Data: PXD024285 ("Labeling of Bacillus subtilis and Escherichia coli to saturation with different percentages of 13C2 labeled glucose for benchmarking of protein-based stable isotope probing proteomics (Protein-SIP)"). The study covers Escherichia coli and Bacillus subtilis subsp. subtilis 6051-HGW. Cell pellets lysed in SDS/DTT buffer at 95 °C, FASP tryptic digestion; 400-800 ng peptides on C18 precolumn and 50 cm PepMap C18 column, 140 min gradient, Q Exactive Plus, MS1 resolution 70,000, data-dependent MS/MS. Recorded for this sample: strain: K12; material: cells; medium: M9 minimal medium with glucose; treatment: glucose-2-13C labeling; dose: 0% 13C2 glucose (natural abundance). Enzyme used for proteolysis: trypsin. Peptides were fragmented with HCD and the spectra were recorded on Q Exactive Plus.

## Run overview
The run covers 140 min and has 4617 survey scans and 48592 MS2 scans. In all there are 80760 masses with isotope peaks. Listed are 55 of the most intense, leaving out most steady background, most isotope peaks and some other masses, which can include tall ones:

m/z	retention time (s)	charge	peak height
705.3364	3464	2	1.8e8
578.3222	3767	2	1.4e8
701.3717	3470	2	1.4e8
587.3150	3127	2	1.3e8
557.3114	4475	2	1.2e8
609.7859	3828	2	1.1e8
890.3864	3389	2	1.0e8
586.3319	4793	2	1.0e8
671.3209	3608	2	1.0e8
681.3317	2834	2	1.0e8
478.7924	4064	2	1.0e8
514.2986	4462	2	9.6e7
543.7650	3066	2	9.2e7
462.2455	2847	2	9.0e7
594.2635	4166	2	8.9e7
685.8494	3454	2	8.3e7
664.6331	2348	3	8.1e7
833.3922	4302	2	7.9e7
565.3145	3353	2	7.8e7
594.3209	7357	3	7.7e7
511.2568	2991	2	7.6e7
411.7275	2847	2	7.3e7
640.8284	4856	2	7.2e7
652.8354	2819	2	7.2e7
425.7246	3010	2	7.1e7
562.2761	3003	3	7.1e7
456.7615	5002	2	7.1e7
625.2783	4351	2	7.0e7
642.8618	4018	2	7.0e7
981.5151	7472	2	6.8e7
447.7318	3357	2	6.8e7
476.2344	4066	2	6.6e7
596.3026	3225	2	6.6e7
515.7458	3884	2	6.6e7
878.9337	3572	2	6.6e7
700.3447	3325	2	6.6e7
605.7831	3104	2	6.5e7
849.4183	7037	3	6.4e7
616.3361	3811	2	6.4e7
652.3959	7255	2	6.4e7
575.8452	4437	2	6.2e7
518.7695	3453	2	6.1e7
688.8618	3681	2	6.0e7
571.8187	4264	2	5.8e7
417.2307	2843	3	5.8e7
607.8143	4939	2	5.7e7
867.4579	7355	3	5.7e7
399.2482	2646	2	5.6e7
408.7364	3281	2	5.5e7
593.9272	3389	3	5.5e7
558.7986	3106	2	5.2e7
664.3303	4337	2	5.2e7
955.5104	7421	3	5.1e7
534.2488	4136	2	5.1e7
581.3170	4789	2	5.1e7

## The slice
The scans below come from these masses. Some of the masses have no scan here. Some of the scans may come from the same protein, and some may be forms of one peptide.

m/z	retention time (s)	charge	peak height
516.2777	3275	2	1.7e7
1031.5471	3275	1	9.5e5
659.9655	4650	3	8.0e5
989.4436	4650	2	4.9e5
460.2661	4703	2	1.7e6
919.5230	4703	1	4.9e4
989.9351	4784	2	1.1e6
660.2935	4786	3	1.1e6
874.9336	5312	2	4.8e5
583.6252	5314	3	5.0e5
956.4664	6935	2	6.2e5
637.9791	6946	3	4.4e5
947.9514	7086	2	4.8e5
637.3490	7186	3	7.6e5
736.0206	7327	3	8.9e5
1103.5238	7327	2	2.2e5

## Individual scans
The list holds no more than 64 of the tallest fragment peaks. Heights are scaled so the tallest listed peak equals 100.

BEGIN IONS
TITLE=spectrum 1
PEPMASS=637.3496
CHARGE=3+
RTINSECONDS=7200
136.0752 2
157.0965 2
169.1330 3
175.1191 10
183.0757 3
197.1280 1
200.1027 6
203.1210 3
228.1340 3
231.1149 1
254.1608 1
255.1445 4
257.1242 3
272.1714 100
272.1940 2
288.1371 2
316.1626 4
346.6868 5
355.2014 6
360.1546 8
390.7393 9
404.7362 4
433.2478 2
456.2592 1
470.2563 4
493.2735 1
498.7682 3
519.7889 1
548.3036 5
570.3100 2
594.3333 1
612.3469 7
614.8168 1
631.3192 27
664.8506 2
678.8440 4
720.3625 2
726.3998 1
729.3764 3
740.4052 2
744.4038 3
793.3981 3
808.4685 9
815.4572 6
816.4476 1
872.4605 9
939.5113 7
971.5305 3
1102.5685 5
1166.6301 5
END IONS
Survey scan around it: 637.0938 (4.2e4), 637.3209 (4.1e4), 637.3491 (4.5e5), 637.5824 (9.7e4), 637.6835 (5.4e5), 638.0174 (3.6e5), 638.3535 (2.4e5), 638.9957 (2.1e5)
Leading candidate: AQGIKNPVMVGAIPFDPR
Assignment confidence: very strong
Source protein: Isochorismate synthase EntC (entC, P0AEJ3)
Peak assignments: 157.0965 = internal VG, 169.1330 = internal PV-CO, 175.1191 = y1, 183.0757 = b2-NH3, 197.1280 = internal PV, 200.1027 = b2, 203.1210 = internal VM-CO, 228.1340 = internal VGA, 231.1149 = internal VM, 254.1608 = y2-H2O, 255.1445 = y2-NH3, 257.1242 = b3, 272.1714 = y2, 288.1371 = internal MVG, 316.1626 = y5++, 346.6868 = b7-NH3++, 355.2014 = b7++, 360.1546 = internal PFD, 404.7362 = b8++, 470.2563 = b9++, 519.7889 = b10++, 548.3036 = b11++, 594.3333 = b6-H2O, 612.3469 = b6, 631.3192 = y5, 726.3998 = y6-H2O, 744.4038 = y6, 808.4685 = b8, 872.4605 = y8, 939.5113 = b9, 971.5305 = y9, 1102.5685 = y10, 1166.6301 = b12

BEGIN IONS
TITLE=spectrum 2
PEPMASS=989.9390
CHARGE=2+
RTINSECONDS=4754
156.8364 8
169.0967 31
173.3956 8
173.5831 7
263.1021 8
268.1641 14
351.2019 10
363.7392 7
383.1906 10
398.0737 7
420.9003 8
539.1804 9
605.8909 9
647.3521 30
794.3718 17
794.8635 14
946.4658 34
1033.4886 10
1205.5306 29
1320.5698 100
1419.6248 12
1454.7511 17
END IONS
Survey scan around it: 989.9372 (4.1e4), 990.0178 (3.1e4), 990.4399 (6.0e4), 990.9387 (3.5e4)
Leading candidate: FDEPAVN[Deamidated]GDSPDSPFQQK
Assignment confidence: strong
Source protein: Isochorismate synthase EntC (entC, P0AEJ3)
Peak assignments: 169.0967 = internal PA, 263.1021 = b2, 268.1641 = internal PAV, 383.1906 = internal PAVN[Deamidated], 647.3521 = y5, 794.3718 = y15++, 946.4658 = y8, 1033.4886 = y9, 1205.5306 = y11, 1320.5698 = y12, 1419.6248 = y13

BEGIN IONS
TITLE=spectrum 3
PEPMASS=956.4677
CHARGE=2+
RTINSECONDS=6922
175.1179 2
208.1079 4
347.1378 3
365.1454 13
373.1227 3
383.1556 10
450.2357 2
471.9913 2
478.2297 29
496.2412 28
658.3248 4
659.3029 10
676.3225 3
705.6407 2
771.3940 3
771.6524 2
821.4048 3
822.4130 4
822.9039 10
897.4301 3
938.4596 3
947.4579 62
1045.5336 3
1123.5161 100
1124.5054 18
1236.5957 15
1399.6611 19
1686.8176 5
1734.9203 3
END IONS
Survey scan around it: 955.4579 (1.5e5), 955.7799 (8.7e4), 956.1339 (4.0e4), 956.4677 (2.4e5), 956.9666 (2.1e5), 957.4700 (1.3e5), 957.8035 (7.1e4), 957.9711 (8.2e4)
Leading candidate: QPSSLYIPESWQSFSR
Assignment confidence: strong
Source protein: Isochorismate synthase EntC (entC, P0AEJ3)
Peak assignments: 175.1179 = y1, 208.1079 = b2-H2O, 383.1556 = b4-NH3, 496.2412 = b5-NH3, 658.3248 = b6-H2O, 659.3029 = b6-NH3, 676.3225 = b6, 771.3940 = b7-H2O, 897.4301 = y7, 947.4579 = p-H2O++, 1123.5161 = y9, 1236.5957 = y10, 1399.6611 = y11, 1686.8176 = y14

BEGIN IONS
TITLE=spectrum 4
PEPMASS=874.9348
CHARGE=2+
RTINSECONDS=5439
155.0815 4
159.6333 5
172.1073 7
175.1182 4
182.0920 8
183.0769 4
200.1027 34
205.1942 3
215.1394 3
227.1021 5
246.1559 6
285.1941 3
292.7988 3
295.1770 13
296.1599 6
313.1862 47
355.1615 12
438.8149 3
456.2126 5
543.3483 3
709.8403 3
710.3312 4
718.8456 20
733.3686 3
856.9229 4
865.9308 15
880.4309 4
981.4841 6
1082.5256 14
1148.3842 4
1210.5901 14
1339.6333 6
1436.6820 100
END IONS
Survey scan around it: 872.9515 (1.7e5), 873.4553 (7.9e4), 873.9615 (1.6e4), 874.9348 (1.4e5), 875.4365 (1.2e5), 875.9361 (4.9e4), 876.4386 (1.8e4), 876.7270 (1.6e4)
Leading candidate: QAIPEQTTFEQMVAR
Assignment confidence: very strong
Source protein: Isochorismate synthase EntC (entC, P0AEJ3)
Peak assignments: 172.1073 = a2, 175.1182 = y1, 182.0920 = b2-H2O, 183.0769 = b2-NH3, 200.1027 = b2, 227.1021 = internal PE, 246.1559 = y2, 285.1941 = a3, 295.1770 = b3-H2O, 296.1599 = b3-NH3, 313.1862 = b3, 355.1615 = internal PEQ, 709.8403 = y12-H2O++, 710.3312 = y12-NH3++, 718.8456 = y12++, 733.3686 = y6, 865.9308 = p-H2O++, 880.4309 = y7, 981.4841 = y8, 1082.5256 = y9, 1210.5901 = y10, 1339.6333 = y11, 1436.6820 = y12

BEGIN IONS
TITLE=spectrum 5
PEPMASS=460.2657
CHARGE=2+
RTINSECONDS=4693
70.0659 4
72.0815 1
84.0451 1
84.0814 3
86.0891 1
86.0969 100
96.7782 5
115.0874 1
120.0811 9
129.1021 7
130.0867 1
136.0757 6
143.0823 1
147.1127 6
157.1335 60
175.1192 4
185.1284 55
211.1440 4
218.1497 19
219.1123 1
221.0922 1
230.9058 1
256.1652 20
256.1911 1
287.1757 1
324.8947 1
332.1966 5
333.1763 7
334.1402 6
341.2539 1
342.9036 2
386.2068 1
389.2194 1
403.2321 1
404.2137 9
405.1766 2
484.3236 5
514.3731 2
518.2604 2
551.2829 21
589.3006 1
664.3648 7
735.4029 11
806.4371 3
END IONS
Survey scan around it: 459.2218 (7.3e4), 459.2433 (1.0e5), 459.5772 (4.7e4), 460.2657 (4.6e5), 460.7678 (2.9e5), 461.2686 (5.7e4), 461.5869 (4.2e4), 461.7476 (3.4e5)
Leading candidate: LAALFADAK
Assignment confidence: very strong
Source protein: Isochorismate synthase EntC (entC, P0AEJ3)
Peak assignments: 84.0814 = imm K-NH3, 86.0969 = imm L/I, 115.0874 = internal AA-CO, 120.0811 = imm F, 129.1021 = y1-H2O, 130.0867 = y1-NH3, 143.0823 = internal AA, 147.1127 = y1, 157.1335 = a2, 185.1284 = b2, 218.1497 = y2, 219.1123 = internal FA, 256.1652 = b3, 332.1966 = internal ALF, 333.1763 = y3, 334.1402 = internal FAD, 386.2068 = y4-H2O, 403.2321 = internal AALF, 404.2137 = y4, 405.1766 = internal FADA, 551.2829 = y5, 664.3648 = y6, 735.4029 = y7, 806.4371 = y8

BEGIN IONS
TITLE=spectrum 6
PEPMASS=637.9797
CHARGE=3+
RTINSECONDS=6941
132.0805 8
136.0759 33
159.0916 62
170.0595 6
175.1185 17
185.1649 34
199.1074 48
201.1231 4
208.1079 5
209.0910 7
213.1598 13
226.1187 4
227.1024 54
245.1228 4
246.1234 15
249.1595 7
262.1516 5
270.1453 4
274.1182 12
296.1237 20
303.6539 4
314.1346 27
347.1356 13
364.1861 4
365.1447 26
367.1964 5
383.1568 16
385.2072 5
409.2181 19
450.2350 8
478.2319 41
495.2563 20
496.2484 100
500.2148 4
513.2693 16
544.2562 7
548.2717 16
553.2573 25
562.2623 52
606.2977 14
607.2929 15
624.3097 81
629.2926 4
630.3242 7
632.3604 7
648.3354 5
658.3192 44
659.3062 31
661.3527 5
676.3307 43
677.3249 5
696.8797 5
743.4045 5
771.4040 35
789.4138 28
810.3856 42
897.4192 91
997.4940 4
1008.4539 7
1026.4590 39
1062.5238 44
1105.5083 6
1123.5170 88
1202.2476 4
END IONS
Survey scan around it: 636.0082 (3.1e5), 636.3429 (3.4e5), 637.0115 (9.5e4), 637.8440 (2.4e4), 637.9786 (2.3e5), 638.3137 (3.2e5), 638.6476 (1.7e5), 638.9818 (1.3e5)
The same neutral mass as scan 3, at another charge and at about the same time. Recurring here: scan 3's b6, y1, y7 and y9.
Leading candidate: QPSSLYIPESWQSFSR
Assignment confidence: very strong
Source protein: Isochorismate synthase EntC (entC, P0AEJ3)
Peak assignments: 136.0759 = imm Y, 159.0916 = imm W, 175.1185 = y1, 199.1074 = internal PE-CO, 201.1231 = internal SL, 208.1079 = b2-H2O, 209.0910 = b2-NH3, 226.1187 = b2, 227.1024 = internal PE, 245.1228 = y2-NH3, 246.1234 = internal SW-CO, 262.1516 = y2, 274.1182 = internal SW, 296.1237 = b3-NH3, 303.6539 = y5-H2O++, 314.1346 = internal PES, 364.1861 = internal SLY, 383.1568 = b4-NH3, 385.2072 = internal PSSL, 409.2181 = y3, 495.2563 = b5-H2O, 496.2484 = y4, 500.2148 = internal PESW, 513.2693 = b5, 548.2717 = internal PSSLY, 553.2573 = y9-H2O++, 562.2623 = y9++, 606.2977 = y5-H2O, 624.3097 = y5, 648.3354 = a6, 658.3192 = b6-H2O, 659.3062 = b6-NH3, 661.3527 = internal PSSLYI, 676.3307 = b6, 771.4040 = b7-H2O, 789.4138 = b7, 810.3856 = y6, 897.4192 = y7, 997.4940 = b9-H2O, 1008.4539 = y8-H2O, 1026.4590 = y8, 1105.5083 = y9-H2O, 1123.5170 = y9

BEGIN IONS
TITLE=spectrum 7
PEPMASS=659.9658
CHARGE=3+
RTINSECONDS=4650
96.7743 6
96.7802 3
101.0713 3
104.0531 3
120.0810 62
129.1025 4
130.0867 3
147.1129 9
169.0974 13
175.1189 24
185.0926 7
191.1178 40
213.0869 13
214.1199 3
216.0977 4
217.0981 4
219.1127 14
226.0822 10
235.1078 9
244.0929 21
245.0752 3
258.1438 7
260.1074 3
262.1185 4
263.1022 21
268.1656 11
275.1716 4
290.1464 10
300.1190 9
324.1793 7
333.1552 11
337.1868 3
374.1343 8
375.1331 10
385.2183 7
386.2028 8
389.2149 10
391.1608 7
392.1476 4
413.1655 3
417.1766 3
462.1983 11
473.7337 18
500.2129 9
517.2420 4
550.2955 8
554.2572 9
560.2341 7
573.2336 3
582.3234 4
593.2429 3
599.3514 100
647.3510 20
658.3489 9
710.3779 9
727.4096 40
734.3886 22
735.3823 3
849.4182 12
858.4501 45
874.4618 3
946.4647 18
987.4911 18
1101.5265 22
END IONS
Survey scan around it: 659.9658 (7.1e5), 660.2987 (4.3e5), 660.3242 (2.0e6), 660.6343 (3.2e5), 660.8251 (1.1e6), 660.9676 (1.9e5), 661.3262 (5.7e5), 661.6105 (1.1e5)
Against scan 2, the neutral mass is about 0.99 Da lighter. The peaks in common include scan 2's b2, y5 and y8.
Leading candidate: FDEPAVNGDSPDSPFQQK
Assignment confidence: very strong
Source protein: Isochorismate synthase EntC (entC, P0AEJ3)
Peak assignments: 101.0713 = imm Q, 120.0810 = imm F, 129.1025 = y1-H2O, 130.0867 = y1-NH3, 147.1129 = y1, 235.1078 = a2, 258.1438 = y2-NH3, 263.1022 = b2, 268.1656 = internal PAV, 275.1716 = y2, 300.1190 = internal DSP, 324.1793 = y5++, 374.1343 = b3-H2O, 385.2183 = y3-H2O, 386.2028 = y3-NH3, 392.1476 = b3, 413.1655 = internal DEPA, 473.7337 = y8++, 550.2955 = y4, 554.2572 = internal PAVNGD, 560.2341 = b5, 647.3510 = y5, 734.3886 = y6, 849.4182 = y7, 946.4647 = y8
Probably co-isolated: AFNEMQPIVDR (2+, m/z 660.32): 175.1189 = y1, 219.1127 = b2, 290.1464 = y2, 333.1552 = b3, 389.2149 = y3, 462.1983 = b4, 593.2429 = b5, 599.3514 = y5, 727.4096 = y6, 858.4501 = y7, 987.4911 = y8

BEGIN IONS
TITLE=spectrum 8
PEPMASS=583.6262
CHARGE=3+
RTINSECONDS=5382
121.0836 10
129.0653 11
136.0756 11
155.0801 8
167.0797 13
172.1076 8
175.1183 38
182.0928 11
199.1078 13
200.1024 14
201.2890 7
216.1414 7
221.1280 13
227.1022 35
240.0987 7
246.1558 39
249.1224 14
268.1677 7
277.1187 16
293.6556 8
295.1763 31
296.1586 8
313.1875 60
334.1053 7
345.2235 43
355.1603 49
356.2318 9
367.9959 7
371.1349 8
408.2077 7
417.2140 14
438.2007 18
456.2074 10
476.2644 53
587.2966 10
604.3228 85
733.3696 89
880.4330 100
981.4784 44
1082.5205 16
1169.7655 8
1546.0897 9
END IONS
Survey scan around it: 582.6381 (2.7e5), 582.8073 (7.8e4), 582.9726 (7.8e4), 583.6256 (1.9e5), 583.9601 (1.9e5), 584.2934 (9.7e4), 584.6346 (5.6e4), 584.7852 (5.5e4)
The same neutral mass as scan 4, at another charge. Shared peaks include scan 4's b2, b3, y1, y2, y6, y7, y8 and y9.
Leading candidate: QAIPEQTTFEQMVAR
Assignment confidence: very strong
Source protein: Isochorismate synthase EntC (entC, P0AEJ3)
Peak assignments: 172.1076 = a2, 175.1183 = y1, 182.0928 = b2-H2O, 199.1078 = internal PE-CO, 200.1024 = b2, 221.1280 = internal TF-CO, 227.1022 = internal PE, 246.1558 = y2, 249.1224 = internal TF, 277.1187 = internal FE, 295.1763 = b3-H2O, 296.1586 = b3-NH3, 313.1875 = b3, 345.2235 = y3, 355.1603 = internal PEQ, 456.2074 = internal PEQT, 476.2644 = y4, 587.2966 = y5-NH3, 604.3228 = y5, 733.3696 = y6, 880.4330 = y7, 981.4784 = y8, 1082.5205 = y9

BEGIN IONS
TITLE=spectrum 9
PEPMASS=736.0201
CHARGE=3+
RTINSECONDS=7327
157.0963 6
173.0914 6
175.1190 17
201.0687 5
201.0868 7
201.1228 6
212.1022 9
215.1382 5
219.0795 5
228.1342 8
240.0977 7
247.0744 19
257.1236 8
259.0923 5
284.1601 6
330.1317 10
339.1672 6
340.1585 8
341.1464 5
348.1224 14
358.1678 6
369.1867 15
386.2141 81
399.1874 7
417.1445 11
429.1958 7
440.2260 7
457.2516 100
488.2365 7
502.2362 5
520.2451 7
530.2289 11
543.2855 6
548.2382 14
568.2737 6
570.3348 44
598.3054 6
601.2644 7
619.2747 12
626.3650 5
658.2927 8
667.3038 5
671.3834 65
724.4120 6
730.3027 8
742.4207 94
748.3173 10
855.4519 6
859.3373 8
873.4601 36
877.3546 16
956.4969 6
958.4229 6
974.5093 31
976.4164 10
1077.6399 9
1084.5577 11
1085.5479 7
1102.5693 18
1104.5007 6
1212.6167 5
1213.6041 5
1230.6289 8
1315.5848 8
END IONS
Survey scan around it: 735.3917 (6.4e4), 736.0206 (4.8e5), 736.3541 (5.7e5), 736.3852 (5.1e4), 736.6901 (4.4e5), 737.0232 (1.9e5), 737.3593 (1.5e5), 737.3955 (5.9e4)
Leading candidate: MDTSLAEEVQQTMATLAPNR
Assignment confidence: very strong
Source protein: Isochorismate synthase EntC (entC, P0AEJ3)
Peak assignments: 173.0914 = internal AT, 175.1190 = y1, 201.0868 = internal AE, 201.1228 = internal SL, 212.1022 = internal PN, 215.1382 = internal TL, 219.0795 = a2, 228.1342 = internal VQ, 247.0744 = b2, 257.1236 = internal QQ, 259.0923 = internal EE, 330.1317 = internal AEE, 348.1224 = b3, 369.1867 = y3-NH3, 386.2141 = y3, 417.1445 = b4-H2O, 429.1958 = internal AEEV, 440.2260 = y4-NH3, 457.2516 = y4, 520.2451 = a5, 530.2289 = b5-H2O, 548.2382 = b5, 570.3348 = y5, 601.2644 = b6-H2O, 619.2747 = b6, 671.3834 = y6, 724.4120 = y7-H2O, 730.3027 = b7-H2O, 742.4207 = y7, 748.3173 = b7, 855.4519 = y8-H2O, 873.4601 = y8, 877.3546 = b8, 956.4969 = y9-H2O, 958.4229 = b9-H2O, 974.5093 = y9, 1084.5577 = y10-H2O, 1085.5479 = y10-NH3, 1102.5693 = y10, 1212.6167 = y11-H2O, 1213.6041 = y11-NH3, 1230.6289 = y11, 1315.5848 = b12-H2O

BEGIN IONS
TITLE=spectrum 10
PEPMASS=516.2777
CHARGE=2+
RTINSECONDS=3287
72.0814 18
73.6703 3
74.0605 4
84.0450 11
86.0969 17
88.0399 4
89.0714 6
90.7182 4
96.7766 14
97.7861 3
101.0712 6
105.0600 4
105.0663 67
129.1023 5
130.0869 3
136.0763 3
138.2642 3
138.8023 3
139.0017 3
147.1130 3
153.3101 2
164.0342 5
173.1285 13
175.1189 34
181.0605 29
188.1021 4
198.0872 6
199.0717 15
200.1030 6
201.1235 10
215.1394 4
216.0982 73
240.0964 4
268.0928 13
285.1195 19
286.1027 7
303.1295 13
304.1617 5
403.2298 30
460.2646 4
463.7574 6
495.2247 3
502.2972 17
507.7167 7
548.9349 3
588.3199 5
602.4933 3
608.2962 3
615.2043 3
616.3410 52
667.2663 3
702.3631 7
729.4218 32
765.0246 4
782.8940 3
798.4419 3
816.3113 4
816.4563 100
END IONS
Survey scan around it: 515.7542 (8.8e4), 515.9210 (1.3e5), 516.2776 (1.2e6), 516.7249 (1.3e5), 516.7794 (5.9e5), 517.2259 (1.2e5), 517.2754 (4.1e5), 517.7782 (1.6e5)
Leading candidate: SQSLNVVER
Assignment confidence: very strong
Source protein: Isochorismate synthase EntC (entC, P0AEJ3)
Peak assignments: 72.0814 = imm V, 84.0450 = imm E-H2O, 86.0969 = imm L/I, 101.0712 = imm Q, 173.1285 = internal SL-CO, 175.1189 = y1, 188.1021 = a2, 198.0872 = b2-H2O, 199.0717 = b2-NH3, 201.1235 = internal SL, 216.0982 = b2, 285.1195 = b3-H2O, 286.1027 = b3-NH3, 303.1295 = b3, 304.1617 = y2, 403.2298 = y3, 463.7574 = y8-H2O++, 502.2972 = y4, 616.3410 = y5, 729.4218 = y6, 798.4419 = y7-H2O, 816.4563 = y7

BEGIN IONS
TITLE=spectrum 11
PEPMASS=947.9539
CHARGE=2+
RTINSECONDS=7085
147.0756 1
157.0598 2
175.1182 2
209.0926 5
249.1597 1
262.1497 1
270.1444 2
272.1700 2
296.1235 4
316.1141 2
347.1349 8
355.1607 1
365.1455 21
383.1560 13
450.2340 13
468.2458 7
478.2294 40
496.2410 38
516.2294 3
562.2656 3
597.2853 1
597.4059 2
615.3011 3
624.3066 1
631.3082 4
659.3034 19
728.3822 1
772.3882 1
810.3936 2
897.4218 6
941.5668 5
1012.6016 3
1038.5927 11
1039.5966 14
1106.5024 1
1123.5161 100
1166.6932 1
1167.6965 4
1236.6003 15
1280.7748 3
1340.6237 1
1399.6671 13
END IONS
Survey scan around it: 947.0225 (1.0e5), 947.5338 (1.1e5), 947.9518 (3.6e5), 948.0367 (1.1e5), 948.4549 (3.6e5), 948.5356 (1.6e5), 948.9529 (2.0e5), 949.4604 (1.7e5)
Compared with scan 6, this peptide measures about 17.02 Da lighter. Shared peaks include that scan's y1, y2, y5, y6, y7, y9 and y9++. Shifted by that mass: that scan's b2 to 209.0926, b5 to 496.2410, b6 to 659.3034, b7 to 772.3882.
Leading candidate: [Gln->pyro-Glu]-QPSSLYIPESWQSFSR
Assignment confidence: very strong
Source protein: Isochorismate synthase EntC (entC, P0AEJ3)
Peak assignments: 175.1182 = y1, 209.0926 = b2, 262.1497 = y2, 296.1235 = b3, 355.1607 = a4, 365.1455 = b4-H2O, 383.1560 = b4, 468.2458 = a5, 478.2294 = b5-H2O, 496.2410 = b5, 562.2656 = y9++, 624.3066 = y5, 631.3082 = a6, 659.3034 = b6, 772.3882 = b7, 810.3936 = y6, 897.4218 = y7, 1106.5024 = y9-NH3, 1123.5161 = y9, 1236.6003 = y10, 1399.6671 = b12
Probably co-isolated: VTAEDVLKPGTADILVPR (2+, m/z 947.53): 272.1700 = y2, 516.2294 = b5, 597.4059 = y5, 615.3011 = b6, 728.3822 = b7, 1038.5927 = y10, 1166.6932 = y11

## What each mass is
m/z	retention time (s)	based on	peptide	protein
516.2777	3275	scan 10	SQSLNVVER	entC
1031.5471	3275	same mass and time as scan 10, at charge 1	SQSLNVVER	entC
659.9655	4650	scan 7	FDEPAVNGDSPDSPFQQK	entC
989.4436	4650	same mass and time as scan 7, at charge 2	FDEPAVNGDSPDSPFQQK	entC
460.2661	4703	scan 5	LAALFADAK	entC
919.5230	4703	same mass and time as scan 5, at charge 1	LAALFADAK	entC
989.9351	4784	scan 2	FDEPAVN[Deamidated]GDSPDSPFQQK	entC
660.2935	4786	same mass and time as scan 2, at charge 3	FDEPAVN[Deamidated]GDSPDSPFQQK	entC
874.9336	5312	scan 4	QAIPEQTTFEQMVAR	entC
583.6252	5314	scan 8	QAIPEQTTFEQMVAR	entC
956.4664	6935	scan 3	QPSSLYIPESWQSFSR	entC
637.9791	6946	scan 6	QPSSLYIPESWQSFSR	entC
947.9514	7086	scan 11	[Gln->pyro-Glu]-QPSSLYIPESWQSFSR	entC
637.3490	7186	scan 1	AQGIKNPVMVGAIPFDPR	entC
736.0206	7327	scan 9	MDTSLAEEVQQTMATLAPNR	entC
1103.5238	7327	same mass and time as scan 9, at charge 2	MDTSLAEEVQQTMATLAPNR	entC

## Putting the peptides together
- Scans 1, 2, 3, 4, 5, 6, 7, 8, 9, 10 and 11: 7 peptides of Isochorismate synthase EntC (entC, P0AEJ3). These scans cover residues 1-20, 39-99 and 112-135 of its 391 residues.